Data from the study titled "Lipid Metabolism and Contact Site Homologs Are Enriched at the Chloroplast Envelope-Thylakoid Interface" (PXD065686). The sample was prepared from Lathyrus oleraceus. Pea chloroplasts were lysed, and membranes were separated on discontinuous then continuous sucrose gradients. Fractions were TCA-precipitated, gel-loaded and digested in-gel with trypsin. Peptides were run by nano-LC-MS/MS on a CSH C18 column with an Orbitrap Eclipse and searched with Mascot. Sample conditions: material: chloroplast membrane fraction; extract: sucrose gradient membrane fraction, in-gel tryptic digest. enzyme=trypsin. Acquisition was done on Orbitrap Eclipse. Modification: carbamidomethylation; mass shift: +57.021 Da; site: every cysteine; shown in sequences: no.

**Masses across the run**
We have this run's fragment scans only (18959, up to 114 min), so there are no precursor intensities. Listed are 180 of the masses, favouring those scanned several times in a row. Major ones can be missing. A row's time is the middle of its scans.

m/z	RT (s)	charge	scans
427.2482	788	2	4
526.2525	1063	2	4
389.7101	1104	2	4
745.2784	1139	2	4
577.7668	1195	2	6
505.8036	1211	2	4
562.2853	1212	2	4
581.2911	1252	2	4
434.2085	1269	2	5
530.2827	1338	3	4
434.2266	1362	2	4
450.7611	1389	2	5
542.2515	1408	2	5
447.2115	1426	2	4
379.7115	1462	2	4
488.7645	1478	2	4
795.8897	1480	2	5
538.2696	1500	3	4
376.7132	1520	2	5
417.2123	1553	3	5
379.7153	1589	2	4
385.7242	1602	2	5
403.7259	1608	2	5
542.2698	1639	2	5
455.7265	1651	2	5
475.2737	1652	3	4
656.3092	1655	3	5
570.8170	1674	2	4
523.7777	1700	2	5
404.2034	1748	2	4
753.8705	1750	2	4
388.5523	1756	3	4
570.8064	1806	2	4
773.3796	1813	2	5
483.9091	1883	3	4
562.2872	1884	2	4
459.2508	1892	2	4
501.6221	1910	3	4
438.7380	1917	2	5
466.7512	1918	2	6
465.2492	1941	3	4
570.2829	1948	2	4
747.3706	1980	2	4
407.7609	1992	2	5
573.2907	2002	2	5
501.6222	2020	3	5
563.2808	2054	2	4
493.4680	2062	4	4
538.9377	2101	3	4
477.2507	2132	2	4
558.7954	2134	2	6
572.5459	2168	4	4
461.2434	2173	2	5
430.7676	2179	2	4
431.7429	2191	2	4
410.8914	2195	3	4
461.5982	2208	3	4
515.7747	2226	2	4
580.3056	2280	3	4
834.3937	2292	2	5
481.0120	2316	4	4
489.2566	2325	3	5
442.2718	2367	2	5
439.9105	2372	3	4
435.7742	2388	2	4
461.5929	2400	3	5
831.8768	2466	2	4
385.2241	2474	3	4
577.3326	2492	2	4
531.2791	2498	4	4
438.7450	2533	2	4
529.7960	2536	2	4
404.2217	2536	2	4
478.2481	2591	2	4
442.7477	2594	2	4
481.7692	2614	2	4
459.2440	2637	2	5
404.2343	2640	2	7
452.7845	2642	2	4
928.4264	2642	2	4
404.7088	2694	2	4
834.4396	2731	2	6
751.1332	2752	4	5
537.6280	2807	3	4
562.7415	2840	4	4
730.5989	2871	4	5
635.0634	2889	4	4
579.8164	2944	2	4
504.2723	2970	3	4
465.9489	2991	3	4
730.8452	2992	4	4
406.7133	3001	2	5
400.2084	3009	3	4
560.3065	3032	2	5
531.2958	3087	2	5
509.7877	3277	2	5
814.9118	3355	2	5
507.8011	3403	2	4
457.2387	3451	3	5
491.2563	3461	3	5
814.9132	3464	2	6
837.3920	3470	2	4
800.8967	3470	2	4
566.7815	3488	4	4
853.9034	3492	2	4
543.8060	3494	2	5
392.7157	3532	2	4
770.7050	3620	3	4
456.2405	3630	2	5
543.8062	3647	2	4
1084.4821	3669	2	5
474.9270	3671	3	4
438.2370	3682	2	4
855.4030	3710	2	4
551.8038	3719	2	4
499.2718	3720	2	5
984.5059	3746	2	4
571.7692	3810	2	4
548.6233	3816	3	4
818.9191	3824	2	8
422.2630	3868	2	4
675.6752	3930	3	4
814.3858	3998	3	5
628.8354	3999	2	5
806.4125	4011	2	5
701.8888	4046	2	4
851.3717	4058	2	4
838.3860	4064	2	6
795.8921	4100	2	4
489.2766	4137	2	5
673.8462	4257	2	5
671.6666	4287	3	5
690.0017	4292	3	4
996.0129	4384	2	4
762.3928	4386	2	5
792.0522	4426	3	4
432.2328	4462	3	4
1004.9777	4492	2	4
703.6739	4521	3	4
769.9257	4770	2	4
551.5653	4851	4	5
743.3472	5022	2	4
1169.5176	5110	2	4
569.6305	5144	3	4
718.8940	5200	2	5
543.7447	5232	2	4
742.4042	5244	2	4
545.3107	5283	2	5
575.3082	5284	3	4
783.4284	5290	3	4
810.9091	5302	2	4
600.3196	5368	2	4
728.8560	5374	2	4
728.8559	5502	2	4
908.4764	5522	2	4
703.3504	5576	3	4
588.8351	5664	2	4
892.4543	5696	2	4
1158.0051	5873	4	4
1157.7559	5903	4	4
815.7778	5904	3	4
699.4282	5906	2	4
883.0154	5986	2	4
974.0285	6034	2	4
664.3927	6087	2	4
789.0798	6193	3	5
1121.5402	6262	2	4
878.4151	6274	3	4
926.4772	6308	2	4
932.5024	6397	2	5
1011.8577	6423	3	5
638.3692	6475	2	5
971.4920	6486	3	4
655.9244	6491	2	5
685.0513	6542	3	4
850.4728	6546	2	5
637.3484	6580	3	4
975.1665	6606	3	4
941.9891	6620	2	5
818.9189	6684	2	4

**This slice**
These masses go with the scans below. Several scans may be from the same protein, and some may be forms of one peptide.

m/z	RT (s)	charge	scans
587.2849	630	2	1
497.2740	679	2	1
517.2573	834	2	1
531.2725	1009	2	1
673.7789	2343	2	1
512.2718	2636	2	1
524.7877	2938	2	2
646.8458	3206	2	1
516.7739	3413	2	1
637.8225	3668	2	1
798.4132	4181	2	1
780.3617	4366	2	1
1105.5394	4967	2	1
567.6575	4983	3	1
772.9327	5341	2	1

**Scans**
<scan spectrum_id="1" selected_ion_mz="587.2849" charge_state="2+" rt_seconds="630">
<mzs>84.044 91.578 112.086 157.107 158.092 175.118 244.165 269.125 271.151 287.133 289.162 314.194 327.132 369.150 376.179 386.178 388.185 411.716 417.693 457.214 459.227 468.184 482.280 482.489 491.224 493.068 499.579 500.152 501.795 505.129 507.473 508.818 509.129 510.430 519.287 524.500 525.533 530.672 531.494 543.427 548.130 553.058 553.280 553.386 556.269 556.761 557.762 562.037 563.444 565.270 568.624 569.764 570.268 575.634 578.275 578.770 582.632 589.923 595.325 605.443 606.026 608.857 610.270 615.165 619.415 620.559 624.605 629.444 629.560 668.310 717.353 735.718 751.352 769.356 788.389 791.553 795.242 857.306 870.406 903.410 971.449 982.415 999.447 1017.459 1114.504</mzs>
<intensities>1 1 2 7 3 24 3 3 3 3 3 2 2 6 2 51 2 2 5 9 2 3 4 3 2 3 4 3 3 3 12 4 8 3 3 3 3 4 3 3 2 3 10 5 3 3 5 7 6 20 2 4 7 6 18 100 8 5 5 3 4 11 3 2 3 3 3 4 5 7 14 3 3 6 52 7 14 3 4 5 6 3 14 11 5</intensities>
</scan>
Assignments: y1 = 175.118; y6 = 717.353; y7 = 788.389; y8 = 903.410; y9 = 1017.459; b2 = 271.151; b3 = 386.178; b4 = 457.214; b6 = 668.310; b7 = 769.356; b8 = 870.406; b9 = 999.447; y1-H2O = 157.107; y1-NH3 = 158.092; y2-NH3 = 287.133; y3-NH3 = 388.185; b3-NH3 = 369.150; b5-NH3++ = 269.125; b7-H2O = 751.352; b7-H2O++ = 376.179; b9-NH3 = 982.415; b9-H2O++ = 491.224; a9 = 971.449; p-H2O++ = 578.275; p-NH3++ = 578.770; imm. E-H2O = 84.044; imm. R-NH3 = 112.086
Potential peptides:
#1 RNDAPNTTER (secure, 99%)
Source protein: Elongation factor Ts, mitochondrial (EFTS, A0A9D4YQ80)

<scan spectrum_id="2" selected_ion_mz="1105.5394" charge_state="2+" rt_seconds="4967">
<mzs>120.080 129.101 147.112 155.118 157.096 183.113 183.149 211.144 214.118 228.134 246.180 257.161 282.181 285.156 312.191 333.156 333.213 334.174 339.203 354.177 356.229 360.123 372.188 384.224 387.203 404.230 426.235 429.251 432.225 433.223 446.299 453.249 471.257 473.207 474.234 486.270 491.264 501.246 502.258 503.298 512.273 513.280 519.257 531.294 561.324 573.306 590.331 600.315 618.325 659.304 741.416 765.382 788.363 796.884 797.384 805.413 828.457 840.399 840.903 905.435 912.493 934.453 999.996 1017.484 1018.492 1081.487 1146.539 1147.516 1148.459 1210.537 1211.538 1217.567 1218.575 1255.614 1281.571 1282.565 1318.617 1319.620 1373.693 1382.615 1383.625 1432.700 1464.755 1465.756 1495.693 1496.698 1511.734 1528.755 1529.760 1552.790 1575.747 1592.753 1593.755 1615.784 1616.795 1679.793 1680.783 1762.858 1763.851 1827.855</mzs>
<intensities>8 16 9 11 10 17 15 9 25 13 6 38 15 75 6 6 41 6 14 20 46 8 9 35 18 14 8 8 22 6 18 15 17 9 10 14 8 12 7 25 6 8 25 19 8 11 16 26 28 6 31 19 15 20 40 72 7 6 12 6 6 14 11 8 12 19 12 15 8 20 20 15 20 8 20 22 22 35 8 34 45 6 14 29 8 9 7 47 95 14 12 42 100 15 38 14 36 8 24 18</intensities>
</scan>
Assignments: y1 = 147.112; y2 = 246.180; y3 = 333.213; y4 = 446.299; y5 = 561.324; y7 = 805.413; y8 = 934.453; y9 = 1081.487; y10 = 1210.537; y11 = 1281.571; y12 = 1382.615; y13 = 1495.693; y14 = 1592.753; y14++ = 796.884; y15 = 1679.793; y15++ = 840.399; b2 = 157.096; b3 = 214.118; b4 = 285.156; b5 = 384.224; b6 = 531.294; b7 = 618.325; b9 = 828.457; y7-CH4SO = 741.416; y10-CH4SO = 1146.539; y11-CH4SO = 1217.567; y12-CH4SO = 1318.617; y14-CH4SO = 1528.755; y14-NH3 = 1575.747; y14-NH3++ = 788.363; y15-CH4SO = 1615.784; y16-CH4SO = 1762.858; y19-H2O++ = 1018.492; b6-H2O = 513.280; b7-H2O = 600.315; a2 = 129.101; a4 = 257.161; a5 = 356.229; a6 = 503.298; a7 = 590.331; VGA internal = 228.134; PIT internal = 312.191; VFS internal = 334.174; PM[Oxidation]D internal = 360.123; PM[Oxidation]DI internal = 473.207; PITAE internal = 512.273; PITAEM[Oxidation] internal = 659.304; imm. F = 120.080; y15++ isotope = 840.903; y10 isotope = 1211.538; y11-CH4SO isotope = 1218.575; y11 isotope = 1282.565; y12-CH4SO isotope = 1319.620; y12 isotope = 1383.625; y13 isotope = 1496.698
Potential peptides:
#1 GVGAVFSPITAEM[Oxidation]EPM[Oxidation]DISVK (secure, 99%)
Source protein: Uncharacterized protein (KIW84_046320, A0A9D4XL04)

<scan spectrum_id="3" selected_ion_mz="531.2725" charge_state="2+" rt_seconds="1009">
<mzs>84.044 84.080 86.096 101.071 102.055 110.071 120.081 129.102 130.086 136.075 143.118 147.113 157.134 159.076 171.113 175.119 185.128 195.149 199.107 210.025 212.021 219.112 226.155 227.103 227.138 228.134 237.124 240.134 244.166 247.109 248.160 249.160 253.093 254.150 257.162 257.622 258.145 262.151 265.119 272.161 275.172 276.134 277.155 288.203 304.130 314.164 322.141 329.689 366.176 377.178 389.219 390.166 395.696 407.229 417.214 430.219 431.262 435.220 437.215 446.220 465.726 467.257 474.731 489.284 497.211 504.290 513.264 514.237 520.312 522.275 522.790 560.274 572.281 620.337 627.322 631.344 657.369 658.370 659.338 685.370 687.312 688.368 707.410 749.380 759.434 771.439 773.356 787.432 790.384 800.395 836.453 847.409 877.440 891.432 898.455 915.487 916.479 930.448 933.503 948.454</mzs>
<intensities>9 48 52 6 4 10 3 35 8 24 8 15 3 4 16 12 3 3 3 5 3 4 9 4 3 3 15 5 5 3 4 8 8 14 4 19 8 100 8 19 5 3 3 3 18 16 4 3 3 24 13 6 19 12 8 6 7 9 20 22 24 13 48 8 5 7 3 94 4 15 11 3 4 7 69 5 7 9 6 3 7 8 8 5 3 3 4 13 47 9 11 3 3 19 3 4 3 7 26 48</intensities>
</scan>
Assignments: y1 = 175.119; y2 = 262.151; y3 = 377.178; y4 = 514.237; y4++ = 257.622; y5 = 627.322; y5++ = 314.164; y6 = 790.384; y6++ = 395.696; y7 = 891.432; y7++ = 446.220; y8 = 948.454; y8++ = 474.731; b2 = 171.113; b3 = 272.161; b4 = 435.220; b6 = 685.370; b7 = 800.395; y4-NH3 = 497.211; y6-NH3 = 773.356; y7-H2O++ = 437.215; y8-H2O = 930.448; y8-H2O++ = 465.726; b3-H2O = 254.150; b4-H2O = 417.214; a2 = 143.118; a3 = 244.166; a4 = 407.229; a6 = 657.369; GT internal = 159.076; TY-CO internal = 237.124; TY-H2O internal = 247.109; YI-CO internal = 249.160; HD internal = 253.093; TY internal = 265.119; YI internal = 277.155; GTY-H2O internal = 304.130; GTY internal = 322.141; IHD internal = 366.176; imm. L/I = 86.096; imm. H = 110.071; imm. Y = 136.075
Potential peptides:
#1 IGTYIHDSR (secure, 99%)
Source protein: Elongation factor Ts, mitochondrial (EFTS, A0A9D4YQ80)
Probably mixed in: KPEYLGVQK (2+), giving y1 = 147.113; b2 = 226.155; y2 = 275.172; y4 = 431.262; b5 = 631.344; b6 = 688.368; y6 = 707.410; b7 = 787.432; y7 = 836.453; y8 = 933.503

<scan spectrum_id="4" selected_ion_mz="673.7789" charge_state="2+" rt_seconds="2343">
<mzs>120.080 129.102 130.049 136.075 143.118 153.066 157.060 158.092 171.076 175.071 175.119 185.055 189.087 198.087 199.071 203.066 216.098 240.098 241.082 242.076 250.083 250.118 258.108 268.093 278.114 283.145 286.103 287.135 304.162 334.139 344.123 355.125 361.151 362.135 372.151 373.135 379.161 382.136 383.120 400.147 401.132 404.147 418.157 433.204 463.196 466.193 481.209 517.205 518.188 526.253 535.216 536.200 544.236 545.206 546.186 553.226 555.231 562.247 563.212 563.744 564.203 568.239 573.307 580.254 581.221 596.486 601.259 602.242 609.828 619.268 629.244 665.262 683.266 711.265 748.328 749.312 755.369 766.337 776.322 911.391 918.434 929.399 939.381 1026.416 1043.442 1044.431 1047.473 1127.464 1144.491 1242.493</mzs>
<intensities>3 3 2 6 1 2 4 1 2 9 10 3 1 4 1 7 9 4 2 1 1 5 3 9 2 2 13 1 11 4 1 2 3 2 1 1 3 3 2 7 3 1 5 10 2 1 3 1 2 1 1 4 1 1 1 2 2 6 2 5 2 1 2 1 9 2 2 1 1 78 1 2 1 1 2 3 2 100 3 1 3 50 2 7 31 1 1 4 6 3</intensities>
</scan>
Assignments: y1 = 175.119; y2 = 304.162; y3 = 433.204; y4 = 562.247; y5 = 619.268; y6 = 766.337; y7 = 929.399; y8 = 1043.442; y9 = 1144.491; b2 = 203.066; b4 = 418.157; b5 = 581.221; y1-NH3 = 158.092; y2-NH3 = 287.135; y4-H2O = 544.236; y5-H2O = 601.259; y5-NH3 = 602.242; y6-H2O = 748.328; y6-NH3 = 749.312; y7-H2O = 911.391; y8-NH3 = 1026.416; y9-NH3 = 1127.464; y9-H2O++ = 563.744; b2-H2O = 185.055; b3-H2O = 286.103; b4-H2O = 400.147; b4-NH3 = 401.132; b5-H2O = 563.212; b6-NH3 = 711.265; a2 = 175.071; a5 = 553.226; p-NH3++ = 665.262; ST-H2O internal = 171.076; ST internal = 189.087; TN-H2O internal = 198.087; TN internal = 216.098; NY-CO internal = 250.118; NY internal = 278.114; FGE internal = 334.139; TNY-H2O internal = 361.151; TNY internal = 379.161; STNY internal = 466.193; imm. F = 120.080; imm. Y = 136.075
Potential peptides:
#1 DSTNYFGEEER (secure, 99%)
Source protein: Uncharacterized protein (KIW84_046320, A0A9D4XL04)

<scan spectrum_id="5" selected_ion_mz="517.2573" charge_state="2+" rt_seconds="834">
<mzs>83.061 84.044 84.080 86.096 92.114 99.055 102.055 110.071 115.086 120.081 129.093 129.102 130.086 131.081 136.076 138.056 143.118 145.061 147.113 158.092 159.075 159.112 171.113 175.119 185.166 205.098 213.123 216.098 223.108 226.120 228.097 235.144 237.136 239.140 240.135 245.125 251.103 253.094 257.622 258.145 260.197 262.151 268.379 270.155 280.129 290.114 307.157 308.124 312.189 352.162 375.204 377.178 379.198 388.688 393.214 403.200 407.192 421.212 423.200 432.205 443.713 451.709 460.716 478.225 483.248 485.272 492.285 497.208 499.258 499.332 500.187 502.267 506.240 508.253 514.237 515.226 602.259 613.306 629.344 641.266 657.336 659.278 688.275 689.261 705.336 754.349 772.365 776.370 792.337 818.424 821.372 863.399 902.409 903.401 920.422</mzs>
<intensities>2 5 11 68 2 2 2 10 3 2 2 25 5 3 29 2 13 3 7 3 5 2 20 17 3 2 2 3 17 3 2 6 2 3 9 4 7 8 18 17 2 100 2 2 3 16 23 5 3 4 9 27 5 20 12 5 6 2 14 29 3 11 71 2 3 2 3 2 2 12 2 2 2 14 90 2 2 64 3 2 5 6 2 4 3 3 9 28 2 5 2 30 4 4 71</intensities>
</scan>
Assignments: y1 = 175.119; y2 = 262.151; y3 = 377.178; y4 = 514.237; y4++ = 257.622; y5 = 613.306; y5++ = 307.157; y6 = 776.370; y6++ = 388.688; y7 = 863.399; y7++ = 432.205; y8 = 920.422; y8++ = 460.716; b2 = 171.113; b3 = 258.145; b4 = 421.212; b6 = 657.336; b7 = 772.365; y1-NH3 = 158.092; y2-NH3 = 245.125; y4-NH3 = 497.208; y7-H2O++ = 423.200; y8-H2O = 902.409; y8-NH3 = 903.401; y8-H2O++ = 451.709; b3-H2O = 240.135; b4-H2O = 403.200; b5-H2O = 502.267; b7-H2O = 754.349; a2 = 143.118; a4 = 393.214; a6 = 629.344; p-H2O++ = 508.253; GS internal = 145.061; SY-CO internal = 223.108; VH internal = 237.136; SY internal = 251.103; HD internal = 253.094; GSY-H2O internal = 290.114; GSY internal = 308.124; VHD internal = 352.162; GSYV internal = 407.192; YVHD internal = 515.226; imm. L/I = 86.096; imm. H = 110.071; imm. Y = 136.076
Potential peptides:
#1 IGSYVHDSR (secure, 99%)
Source protein: Elongation factor Ts, mitochondrial (EFTS, A0A9D4YQ80)

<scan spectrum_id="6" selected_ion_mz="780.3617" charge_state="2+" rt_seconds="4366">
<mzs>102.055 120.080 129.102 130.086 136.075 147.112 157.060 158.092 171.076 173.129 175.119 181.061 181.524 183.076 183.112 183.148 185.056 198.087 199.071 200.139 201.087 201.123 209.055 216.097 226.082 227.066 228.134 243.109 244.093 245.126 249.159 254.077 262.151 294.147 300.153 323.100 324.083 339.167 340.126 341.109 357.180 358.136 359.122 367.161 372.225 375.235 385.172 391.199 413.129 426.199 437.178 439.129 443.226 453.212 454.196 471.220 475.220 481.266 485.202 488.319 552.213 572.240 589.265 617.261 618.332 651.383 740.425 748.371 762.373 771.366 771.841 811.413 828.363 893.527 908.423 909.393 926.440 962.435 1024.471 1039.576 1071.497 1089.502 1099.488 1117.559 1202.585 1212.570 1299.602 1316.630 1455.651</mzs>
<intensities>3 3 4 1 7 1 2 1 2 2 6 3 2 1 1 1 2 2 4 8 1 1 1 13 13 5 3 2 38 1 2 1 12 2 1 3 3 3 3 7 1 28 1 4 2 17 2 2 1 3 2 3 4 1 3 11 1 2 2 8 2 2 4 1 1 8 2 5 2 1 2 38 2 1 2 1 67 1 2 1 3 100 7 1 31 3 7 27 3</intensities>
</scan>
Assignments: y1 = 175.119; y2 = 262.151; y3 = 375.235; y4 = 488.319; y5 = 651.383; y6 = 811.413; y7 = 926.440; y8 = 1089.502; y9 = 1202.585; y10 = 1316.630; b2 = 244.093; b3 = 358.136; b4 = 471.220; y1-NH3 = 158.092; y2-NH3 = 245.126; y7-H2O = 908.423; y8-H2O = 1071.497; y10-NH3 = 1299.602; b2-H2O = 226.082; b2-NH3 = 227.066; b3-H2O = 340.126; b3-NH3 = 341.109; b4-H2O = 453.212; b4-NH3 = 454.196; b5-NH3 = 617.261; a2 = 216.097; a4 = 443.226; p-NH3++ = 771.841; LS-CO internal = 173.129; LS-H2O internal = 183.112; NL-CO internal = 200.139; LS internal = 201.123; NL internal = 228.134; ENL-H2O internal = 339.167; ENL internal = 357.180; NLY internal = 391.199; YDC internal = 439.129; LYDC internal = 552.213; imm. E = 102.055; imm. Y = 136.075
Potential peptides:
#1 NENLYDCYILSR (secure, 99%)
Source protein: Uncharacterized protein (KIW84_046320, A0A9D4XL04)

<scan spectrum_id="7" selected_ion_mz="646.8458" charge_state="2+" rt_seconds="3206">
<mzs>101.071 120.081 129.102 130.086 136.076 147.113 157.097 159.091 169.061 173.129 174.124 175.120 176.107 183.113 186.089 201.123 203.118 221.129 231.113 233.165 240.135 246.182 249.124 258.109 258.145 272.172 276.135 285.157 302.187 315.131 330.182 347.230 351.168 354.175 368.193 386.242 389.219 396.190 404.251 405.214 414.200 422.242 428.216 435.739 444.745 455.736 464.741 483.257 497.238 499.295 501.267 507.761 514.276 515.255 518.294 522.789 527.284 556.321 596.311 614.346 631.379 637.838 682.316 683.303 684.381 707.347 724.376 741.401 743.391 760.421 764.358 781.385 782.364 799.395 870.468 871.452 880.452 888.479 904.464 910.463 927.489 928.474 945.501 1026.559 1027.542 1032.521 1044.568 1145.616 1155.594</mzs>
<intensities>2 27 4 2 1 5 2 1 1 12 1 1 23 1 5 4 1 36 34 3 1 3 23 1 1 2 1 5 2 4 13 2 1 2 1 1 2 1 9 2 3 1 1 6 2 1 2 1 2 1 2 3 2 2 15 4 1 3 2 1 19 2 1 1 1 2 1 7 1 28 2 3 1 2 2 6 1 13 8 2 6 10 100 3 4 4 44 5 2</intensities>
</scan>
Assignments: y1 = 147.113; y2 = 246.182; y3 = 347.230; y4 = 404.251; y5 = 518.294; y6 = 631.379; y7 = 760.421; y8 = 888.479; y8++ = 444.745; y9 = 945.501; y10 = 1044.568; y10++ = 522.789; y11 = 1145.616; b2 = 249.124; b4 = 405.214; y1-H2O = 129.102; y1-NH3 = 130.086; y4-H2O = 386.242; y5-NH3 = 501.267; y6-NH3 = 614.346; y7-NH3 = 743.391; y8-H2O = 870.468; y8-NH3 = 871.452; y8-H2O++ = 435.739; y9-H2O = 927.489; y9-NH3 = 928.474; y9-NH3++ = 464.741; y10-H2O = 1026.559; y10-NH3 = 1027.542; y10-NH3++ = 514.276; b2-H2O = 231.113; b3-H2O = 330.182; a2 = 221.129; p-H2O++ = 637.838; VG internal = 157.097; TV-CO internal = 173.129; TV-H2O internal = 183.113; GQ internal = 186.089; TV internal = 201.123; TVG-H2O internal = 240.135; QE internal = 258.109; TVG internal = 258.145; VGQ internal = 285.157; GQE internal = 315.131; VGQE internal = 414.200; GQEL internal = 428.216; imm. Q = 101.071; imm. F = 120.081
Potential peptides:
#1 FTVGQELNGTVK (secure, 99%)
Source protein: Elongation factor Ts, mitochondrial (EFTS, A0A9D4YQ80)

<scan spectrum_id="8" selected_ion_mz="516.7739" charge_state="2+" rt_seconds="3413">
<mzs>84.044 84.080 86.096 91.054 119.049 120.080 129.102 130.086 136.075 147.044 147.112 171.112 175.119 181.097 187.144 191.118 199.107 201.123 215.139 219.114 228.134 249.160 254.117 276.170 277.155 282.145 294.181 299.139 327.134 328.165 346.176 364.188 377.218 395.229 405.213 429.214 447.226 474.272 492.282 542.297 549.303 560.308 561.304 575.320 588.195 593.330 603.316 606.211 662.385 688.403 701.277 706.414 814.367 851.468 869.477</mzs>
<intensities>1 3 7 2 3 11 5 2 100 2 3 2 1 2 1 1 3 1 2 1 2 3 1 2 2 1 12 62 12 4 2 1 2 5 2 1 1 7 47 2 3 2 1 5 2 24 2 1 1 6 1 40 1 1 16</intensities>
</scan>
Assignments: y1 = 147.112; y2 = 294.181; y3 = 395.229; y4 = 492.282; y5 = 593.330; y6 = 706.414; y7 = 869.477; b2 = 327.134; y1-H2O = 129.102; y1-NH3 = 130.086; y2-H2O = 276.170; y2-NH3 = 277.155; y3-H2O = 377.218; y4-H2O = 474.272; y5-H2O = 575.320; y6-H2O = 688.403; y7-H2O = 851.468; a2 = 299.139; TP-CO internal = 171.112; TP-H2O internal = 181.097; IT-CO internal = 187.144; TP internal = 199.107; IT internal = 215.139; PTF-H2O internal = 328.165; PTF internal = 346.176; TPTF internal = 447.226; imm. K-NH3 = 84.080; imm. L/I = 86.096; imm. F = 120.080; imm. Y = 136.075
Potential peptides:
#1 YYITPTFK (secure, 99%)
Source protein: Uncharacterized protein (KIW84_046320, A0A9D4XL04)

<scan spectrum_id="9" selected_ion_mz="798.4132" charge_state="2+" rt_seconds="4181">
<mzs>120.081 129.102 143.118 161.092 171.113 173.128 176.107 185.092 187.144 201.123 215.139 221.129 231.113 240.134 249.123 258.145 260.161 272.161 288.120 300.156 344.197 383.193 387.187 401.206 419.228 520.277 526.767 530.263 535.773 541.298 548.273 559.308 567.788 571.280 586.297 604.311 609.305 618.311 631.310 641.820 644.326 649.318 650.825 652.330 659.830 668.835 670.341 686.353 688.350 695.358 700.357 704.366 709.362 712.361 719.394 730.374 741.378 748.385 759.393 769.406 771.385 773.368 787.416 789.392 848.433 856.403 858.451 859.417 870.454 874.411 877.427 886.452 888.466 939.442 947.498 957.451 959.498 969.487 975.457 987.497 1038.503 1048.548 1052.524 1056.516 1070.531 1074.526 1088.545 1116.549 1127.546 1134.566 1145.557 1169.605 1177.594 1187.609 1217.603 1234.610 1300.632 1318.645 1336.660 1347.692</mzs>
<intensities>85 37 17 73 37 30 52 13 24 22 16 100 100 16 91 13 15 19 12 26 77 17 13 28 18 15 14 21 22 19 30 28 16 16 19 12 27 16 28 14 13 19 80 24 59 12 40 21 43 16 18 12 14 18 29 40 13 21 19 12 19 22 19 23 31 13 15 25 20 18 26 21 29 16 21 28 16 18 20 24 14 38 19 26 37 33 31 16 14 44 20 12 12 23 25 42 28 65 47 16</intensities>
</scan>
Assignments: y2 = 161.092; y3 = 260.161; y7 = 719.394; y8 = 848.433; y9 = 947.498; y10 = 1048.548; y11 = 1177.594; y12 = 1234.610; y13 = 1347.692; b2 = 249.123; b4 = 419.228; b5 = 548.273; b6 = 649.318; b7 = 748.385; b8 = 877.427; b10 = 1134.566; b10++ = 567.788; b11++ = 618.311; b12 = 1336.660; b12++ = 668.835; b2-H2O = 231.113; b3-H2O = 344.197; b5-H2O = 530.263; b6-H2O = 631.310; b7-H2O = 730.374; b8-H2O = 859.417; b10-H2O = 1116.549; b11-H2O = 1217.603; b11-H2O++ = 609.305; b12-H2O = 1318.645; b12-H2O++ = 659.830; b13-H2O++ = 709.362; a2 = 221.129; a5 = 520.277; LG-CO internal = 143.118; LG internal = 171.113; TV-CO internal = 173.128; TL-CO internal = 187.144; TV internal = 201.123; TL internal = 215.139; EK-H2O internal = 240.134; EK internal = 258.145; TLG internal = 272.161; GET internal = 288.120; LGE internal = 300.156; EKE internal = 387.187; imm. F = 120.081
Potential peptides:
#1 FTLGETVEKETTVAA (secure, 99%)
Source protein: Elongation factor Ts, mitochondrial (EFTS, A0A9D4YQ80)

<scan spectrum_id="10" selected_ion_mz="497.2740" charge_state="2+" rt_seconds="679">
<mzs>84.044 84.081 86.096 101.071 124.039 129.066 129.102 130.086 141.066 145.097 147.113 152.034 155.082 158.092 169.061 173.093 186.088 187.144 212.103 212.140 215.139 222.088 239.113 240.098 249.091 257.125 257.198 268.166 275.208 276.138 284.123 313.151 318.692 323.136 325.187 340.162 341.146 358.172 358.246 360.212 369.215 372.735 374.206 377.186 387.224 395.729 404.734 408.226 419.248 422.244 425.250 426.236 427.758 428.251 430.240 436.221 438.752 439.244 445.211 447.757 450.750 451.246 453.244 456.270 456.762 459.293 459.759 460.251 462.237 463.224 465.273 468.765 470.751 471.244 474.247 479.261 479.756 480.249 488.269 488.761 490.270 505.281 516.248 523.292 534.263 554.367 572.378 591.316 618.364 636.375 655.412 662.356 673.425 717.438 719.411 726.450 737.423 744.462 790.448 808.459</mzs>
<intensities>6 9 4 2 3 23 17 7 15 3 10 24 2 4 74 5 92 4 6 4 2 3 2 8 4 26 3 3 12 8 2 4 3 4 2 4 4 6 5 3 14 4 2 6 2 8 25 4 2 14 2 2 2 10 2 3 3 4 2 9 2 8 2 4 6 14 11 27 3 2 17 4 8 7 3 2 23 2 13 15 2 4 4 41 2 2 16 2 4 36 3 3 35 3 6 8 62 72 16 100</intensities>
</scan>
Assignments: y1 = 147.113; y2 = 275.208; y3 = 422.244; y4 = 523.292; y5 = 636.375; y5++ = 318.692; y6 = 737.423; y6++ = 369.215; y7 = 808.459; y7++ = 404.734; y8++ = 468.765; b2 = 186.088; b3 = 257.125; b4 = 358.172; y1-H2O = 129.102; y1-NH3 = 130.086; y2-H2O = 257.198; y3-CH4SO = 358.246; y4-CH4SO = 459.293; y4-H2O = 505.281; y5-CH4SO = 572.378; y5-H2O = 618.364; y6-CH4SO = 673.425; y6-H2O = 719.411; y6-H2O++ = 360.212; y7-CH4SO = 744.462; y7-H2O = 790.448; y7-CH4SO++ = 372.735; y7-H2O++ = 395.729; y8-H2O++ = 459.759; y8-NH3++ = 460.251; b2-NH3 = 169.061; b3-H2O = 239.113; b3-NH3 = 240.098; b4-H2O = 340.162; b4-NH3 = 341.146; b5-H2O = 453.244; a2 = 158.092; p-CH4SO++ = 465.273; p-H2O++ = 488.269; p-NH3++ = 488.761; AT-CO internal = 145.097; AT-H2O internal = 155.082; AT internal = 173.093; TL-CO internal = 187.144; TL internal = 215.139; TM[Oxidation] internal = 249.091; M[Oxidation]K internal = 276.138; TM[Oxidation]K internal = 377.186; ATLT internal = 387.224; TLTM[Oxidation] internal = 463.224; LTM[Oxidation]K internal = 490.270; imm. Q-NH3 = 84.044; imm. K-NH3 = 84.081; imm. L/I = 86.096; imm. Q = 101.071
Potential peptides:
#1 GQATLTM[Oxidation]KK (secure, 99%)
Source protein: Elongation factor Ts, mitochondrial (EFTS, A0A9D4YQ80)

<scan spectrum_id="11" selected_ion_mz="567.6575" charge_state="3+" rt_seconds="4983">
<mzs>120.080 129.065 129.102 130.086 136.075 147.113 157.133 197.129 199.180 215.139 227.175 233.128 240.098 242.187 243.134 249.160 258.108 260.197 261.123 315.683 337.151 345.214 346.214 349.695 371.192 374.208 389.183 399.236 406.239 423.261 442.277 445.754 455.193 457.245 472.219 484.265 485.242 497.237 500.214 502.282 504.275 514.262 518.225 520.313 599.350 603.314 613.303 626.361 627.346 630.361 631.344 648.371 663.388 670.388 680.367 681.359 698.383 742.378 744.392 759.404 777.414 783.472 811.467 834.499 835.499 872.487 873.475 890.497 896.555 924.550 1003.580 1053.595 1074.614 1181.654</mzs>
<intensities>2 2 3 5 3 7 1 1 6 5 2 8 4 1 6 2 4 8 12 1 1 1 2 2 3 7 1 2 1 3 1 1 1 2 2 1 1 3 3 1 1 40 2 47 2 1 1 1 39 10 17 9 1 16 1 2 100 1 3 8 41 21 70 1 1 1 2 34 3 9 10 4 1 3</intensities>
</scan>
Assignments: y1 = 147.113; y2 = 260.197; y3 = 423.261; y4 = 520.313; y5 = 648.371; y6 = 777.414; y7 = 890.497; y7++ = 445.754; y8 = 1003.580; y9 = 1074.614; b3 = 399.236; b4 = 514.262; b5 = 627.346; b6 = 698.383; b6++ = 349.695; b7 = 811.467; b7++ = 406.239; b8 = 924.550; b9 = 1053.595; b10 = 1181.654; y1-H2O = 129.102; y1-NH3 = 130.086; y2-H2O = 242.187; y5-NH3 = 631.344; y6-H2O = 759.404; y7-H2O = 872.487; y7-NH3 = 873.475; b4-NH3 = 497.237; b6-H2O = 680.367; b6-NH3 = 681.359; a5 = 599.350; a6 = 670.388; a7 = 783.472; a8 = 896.555; LL-CO internal = 199.180; LE-CO internal = 215.139; LL internal = 227.175; PY-CO internal = 233.128; EQ-H2O internal = 240.098; LE internal = 243.134; EQ internal = 258.108; PY internal = 261.123; LEQ internal = 371.192; PYI internal = 374.208; QPY internal = 389.183; EQPY internal = 518.225; imm. Y = 136.075
Potential peptides:
#1 RLEDLALLEQPYIK (secure, 99%)
Source protein: Elongation factor Ts, mitochondrial (EFTS, A0A9D4YQ80)

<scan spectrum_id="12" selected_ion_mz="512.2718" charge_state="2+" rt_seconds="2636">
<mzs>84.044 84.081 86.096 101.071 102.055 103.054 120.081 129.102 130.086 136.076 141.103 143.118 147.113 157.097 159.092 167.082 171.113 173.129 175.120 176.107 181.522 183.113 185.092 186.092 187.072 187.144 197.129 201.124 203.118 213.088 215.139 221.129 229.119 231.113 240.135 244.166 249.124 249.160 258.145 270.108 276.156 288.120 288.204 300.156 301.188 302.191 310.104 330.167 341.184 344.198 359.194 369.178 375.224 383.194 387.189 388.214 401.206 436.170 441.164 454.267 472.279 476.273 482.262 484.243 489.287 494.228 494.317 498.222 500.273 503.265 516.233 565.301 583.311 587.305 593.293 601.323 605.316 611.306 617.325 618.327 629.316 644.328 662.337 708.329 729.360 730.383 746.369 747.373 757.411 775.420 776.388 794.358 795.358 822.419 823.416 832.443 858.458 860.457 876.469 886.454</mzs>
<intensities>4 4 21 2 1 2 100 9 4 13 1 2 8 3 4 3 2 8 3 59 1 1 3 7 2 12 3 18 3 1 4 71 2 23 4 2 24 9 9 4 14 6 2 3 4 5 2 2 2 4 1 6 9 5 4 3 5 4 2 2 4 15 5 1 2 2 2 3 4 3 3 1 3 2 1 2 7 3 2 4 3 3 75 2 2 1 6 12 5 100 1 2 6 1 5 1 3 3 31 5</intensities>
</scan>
Compared with scan 9, this peptide measures about 572.28 Da lighter. Shared peaks include scan 9's b2. Shifted by that mass: that scan's y7 to 147.113 (y1 here), y8 to 276.156 (y2 here), y9 to 375.224 (y3 here), y10 to 476.273 (y4 here), y11 to 605.316 (y5 here).
Assignments: y1 = 147.113; y2 = 276.156; y3 = 375.224; y4 = 476.273; y5 = 605.316; y6 = 662.337; y7 = 775.420; y7++ = 388.214; y8 = 876.469; b2 = 249.124; y1-H2O = 129.102; y1-NH3 = 130.086; y2-H2O = 258.145; y5-H2O = 587.305; y6-H2O = 644.328; y7-H2O = 757.411; y8-H2O = 858.458; b2-H2O = 231.113; b3-H2O = 344.198; b7-H2O = 730.383; a2 = 221.129; p-H2O++ = 503.265; LG-CO internal = 143.118; LG internal = 171.113; TV-CO internal = 173.129; TV-H2O internal = 183.113; GE internal = 187.072; TL-CO internal = 187.144; TL-H2O internal = 197.129; TV internal = 201.124; TL internal = 215.139; VE internal = 229.119; GET-H2O internal = 270.108; GET internal = 288.120; LGE internal = 300.156; ETV internal = 330.167; GETV internal = 387.189; TLGE internal = 401.206; imm. E-H2O = 84.044; imm. K-NH3 = 84.081; imm. L/I = 86.096; imm. E = 102.055; imm. F = 120.081
Potential peptides:
#1 FTLGETVEK (secure, 99%)
Source protein: Elongation factor Ts, mitochondrial (EFTS, A0A9D4YQ80)

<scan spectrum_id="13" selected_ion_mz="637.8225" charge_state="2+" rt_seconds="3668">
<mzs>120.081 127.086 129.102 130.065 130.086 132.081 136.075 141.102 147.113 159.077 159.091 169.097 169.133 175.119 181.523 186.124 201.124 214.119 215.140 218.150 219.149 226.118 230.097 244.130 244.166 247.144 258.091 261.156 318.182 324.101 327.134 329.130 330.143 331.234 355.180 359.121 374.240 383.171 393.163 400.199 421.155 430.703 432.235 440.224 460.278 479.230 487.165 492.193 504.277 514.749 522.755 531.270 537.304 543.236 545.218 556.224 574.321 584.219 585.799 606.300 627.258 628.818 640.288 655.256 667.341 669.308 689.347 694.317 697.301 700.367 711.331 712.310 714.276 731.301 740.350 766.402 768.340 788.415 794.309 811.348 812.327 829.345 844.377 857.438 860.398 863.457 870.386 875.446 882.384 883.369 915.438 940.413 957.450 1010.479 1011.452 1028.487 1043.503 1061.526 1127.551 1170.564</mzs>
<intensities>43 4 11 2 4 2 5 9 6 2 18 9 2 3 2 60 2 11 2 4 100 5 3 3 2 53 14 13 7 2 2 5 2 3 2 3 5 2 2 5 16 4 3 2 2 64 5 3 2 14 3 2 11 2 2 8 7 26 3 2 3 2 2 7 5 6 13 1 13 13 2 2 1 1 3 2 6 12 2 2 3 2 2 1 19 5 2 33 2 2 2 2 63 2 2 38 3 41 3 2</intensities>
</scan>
Assignments: y1 = 147.113; y2 = 218.150; y3 = 331.234; y4 = 460.278; y5 = 574.321; y6 = 689.347; y7 = 788.415; y8 = 875.446; y9 = 1061.526; y9++ = 531.270; b2 = 214.119; b3 = 400.199; y1-H2O = 129.102; y1-NH3 = 130.086; y2-NH3 = 201.124; y8-H2O = 857.438; y9-NH3++ = 522.755; b3-NH3 = 383.171; a2 = 186.124; p-H2O++ = 628.818; DNE internal = 359.121; imm. W = 159.091
Potential peptides:
#1 NVWSVDNELAK (secure, 99%)
Source protein: Uncharacterized protein (KIW84_046320, A0A9D4XL04)

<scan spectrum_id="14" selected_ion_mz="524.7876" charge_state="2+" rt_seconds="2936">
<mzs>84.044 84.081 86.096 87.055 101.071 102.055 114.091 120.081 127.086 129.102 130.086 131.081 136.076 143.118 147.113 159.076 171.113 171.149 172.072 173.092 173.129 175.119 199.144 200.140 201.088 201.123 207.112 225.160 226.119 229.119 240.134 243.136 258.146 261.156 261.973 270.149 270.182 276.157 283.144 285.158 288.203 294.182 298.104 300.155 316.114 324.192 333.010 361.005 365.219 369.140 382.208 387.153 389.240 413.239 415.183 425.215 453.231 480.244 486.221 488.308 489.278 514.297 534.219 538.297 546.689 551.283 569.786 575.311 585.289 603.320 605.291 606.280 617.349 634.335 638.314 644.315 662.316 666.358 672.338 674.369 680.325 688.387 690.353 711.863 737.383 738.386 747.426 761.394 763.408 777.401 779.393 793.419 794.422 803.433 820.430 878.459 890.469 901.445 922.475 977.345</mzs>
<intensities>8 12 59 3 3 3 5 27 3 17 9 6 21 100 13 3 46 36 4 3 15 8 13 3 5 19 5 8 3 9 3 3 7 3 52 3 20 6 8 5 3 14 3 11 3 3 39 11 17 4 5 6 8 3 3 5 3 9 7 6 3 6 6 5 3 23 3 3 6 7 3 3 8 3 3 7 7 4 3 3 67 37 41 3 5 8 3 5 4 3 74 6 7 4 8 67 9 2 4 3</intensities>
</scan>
Assignments: y1 = 147.113; y2 = 294.182; y3 = 365.219; y4 = 480.244; y5 = 551.283; y6 = 680.325; y7 = 779.393; y8 = 878.459; b2 = 171.113; b3 = 270.182; y1-H2O = 129.102; y1-NH3 = 130.086; y6-H2O = 662.316; b8-H2O = 737.383; a2 = 143.118; VV-CO internal = 171.149; EA-CO internal = 173.092; VV internal = 199.144; EA internal = 201.088; VE-CO internal = 201.123; VE internal = 229.119; EAD-H2O internal = 298.104; VEA internal = 300.155; EAD internal = 316.114; EADA internal = 387.153; VEAD internal = 415.183; imm. E-H2O = 84.044; imm. K-NH3 = 84.081; imm. E = 102.055; imm. F = 120.081
Potential peptides:
#1 AVVVEADAFK (secure, 99%)
Source protein: Zeta toxin domain-containing protein (KIW84_063677, A0A9D4WAH3)

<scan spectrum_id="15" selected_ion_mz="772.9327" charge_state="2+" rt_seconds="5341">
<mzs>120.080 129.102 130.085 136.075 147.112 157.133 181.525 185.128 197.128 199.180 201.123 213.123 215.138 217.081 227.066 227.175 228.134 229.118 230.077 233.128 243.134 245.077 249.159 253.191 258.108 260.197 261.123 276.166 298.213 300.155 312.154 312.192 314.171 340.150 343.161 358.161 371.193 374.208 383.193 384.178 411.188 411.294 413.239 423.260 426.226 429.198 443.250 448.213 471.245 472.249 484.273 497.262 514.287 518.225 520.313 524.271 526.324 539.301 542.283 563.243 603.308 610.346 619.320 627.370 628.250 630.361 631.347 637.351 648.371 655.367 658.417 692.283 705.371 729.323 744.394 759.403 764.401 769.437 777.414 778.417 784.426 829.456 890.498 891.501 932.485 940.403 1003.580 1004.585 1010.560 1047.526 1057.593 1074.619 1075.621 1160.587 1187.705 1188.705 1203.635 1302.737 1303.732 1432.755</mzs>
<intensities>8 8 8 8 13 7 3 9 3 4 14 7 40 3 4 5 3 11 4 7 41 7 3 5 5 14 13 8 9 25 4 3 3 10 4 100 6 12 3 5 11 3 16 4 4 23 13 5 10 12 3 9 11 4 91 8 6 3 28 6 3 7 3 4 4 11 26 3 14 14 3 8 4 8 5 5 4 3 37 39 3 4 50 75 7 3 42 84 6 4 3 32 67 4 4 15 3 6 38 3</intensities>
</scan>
Compared with scan 11, the neutral mass is about 156.10 Da lighter. The peaks in common include scan 11's y2, y3, y4, y5, y6, y7, y8 and y9. Moved by the same mass: that scan's b3 to 243.134 (b2 here), b4 to 358.161 (b3 here), b5 to 471.245 (b4 here), b6 to 542.283 (b5 here), b7 to 655.367 (b6 here).
Assignments: y1 = 147.112; y2 = 260.197; y3 = 423.260; y4 = 520.313; y5 = 648.371; y6 = 777.414; y7 = 890.498; y8 = 1003.580; y9 = 1074.619; y10 = 1187.705; y11 = 1302.737; b2 = 243.134; b3 = 358.161; b4 = 471.245; b5 = 542.283; b6 = 655.367; y1-H2O = 129.102; y1-NH3 = 130.085; y5-NH3 = 631.347; y6-H2O = 759.403; y9-NH3 = 1057.593; b3-H2O = 340.150; b5-H2O = 524.271; b6-H2O = 637.351; a2 = 215.138; a4 = 443.250; a5 = 514.287; a6 = 627.370; LA-CO internal = 157.133; LA internal = 185.128; LL-CO internal = 199.180; DL-CO internal = 201.123; ED-CO internal = 217.081; ED-H2O internal = 227.066; LL internal = 227.175; DL internal = 229.118; PY-CO internal = 233.128; ED internal = 245.077; EQ internal = 258.108; PY internal = 261.123; LAL internal = 298.213; DLA internal = 300.155; LEQ internal = 371.193; PYI internal = 374.208; LALL internal = 411.294; DLAL internal = 413.239; EDLA internal = 429.198; EQPY internal = 518.225; imm. Y = 136.075
Potential peptides:
#1 LEDLALLEQPYIK (secure, 99%)
Source protein: Elongation factor Ts, mitochondrial (EFTS, A0A9D4YQ80)

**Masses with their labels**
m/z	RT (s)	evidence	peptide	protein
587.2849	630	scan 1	RNDAPNTTER	EFTS
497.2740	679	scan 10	GQATLTM[Oxidation]KK	EFTS
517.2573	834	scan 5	IGSYVHDSR	EFTS
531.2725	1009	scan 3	IGTYIHDSR	EFTS
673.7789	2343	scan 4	DSTNYFGEEER	Uncharacterized protein (A0A9D4XL04)
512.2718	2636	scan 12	FTLGETVEK	EFTS
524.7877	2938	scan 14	AVVVEADAFK	Zeta toxin domain-containing protein (A0A9D4WAH3)
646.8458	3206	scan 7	FTVGQELNGTVK	EFTS
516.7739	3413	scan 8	YYITPTFK	Uncharacterized protein (A0A9D4XL04)
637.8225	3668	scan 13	NVWSVDNELAK	Uncharacterized protein (A0A9D4XL04)
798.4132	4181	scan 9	FTLGETVEKETTVAA	EFTS
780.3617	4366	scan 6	NENLYDCYILSR	Uncharacterized protein (A0A9D4XL04)
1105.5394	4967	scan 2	GVGAVFSPITAEM[Oxidation]EPM[Oxidation]DISVK	Uncharacterized protein (A0A9D4XL04)
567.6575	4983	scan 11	RLEDLALLEQPYIK	EFTS
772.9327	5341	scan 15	LEDLALLEQPYIK	EFTS

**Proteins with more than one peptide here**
- Scans 1, 3, 5, 7, 9, 10, 11, 12 and 15: 9 peptides of Elongation factor Ts, mitochondrial (EFTS, A0A9D4YQ80). These scans cover residues 222-231, 250-261, 315-323, 657-665, 747-760, 898-906 and 1030-1044 of its 1044 residues.
- Scans 2, 4, 6, 8 and 13: 5 peptides of Uncharacterized protein (KIW84_046320, A0A9D4XL04). These scans cover residues 79-89, 152-184, 287-294 and 410-420 of its 492 residues.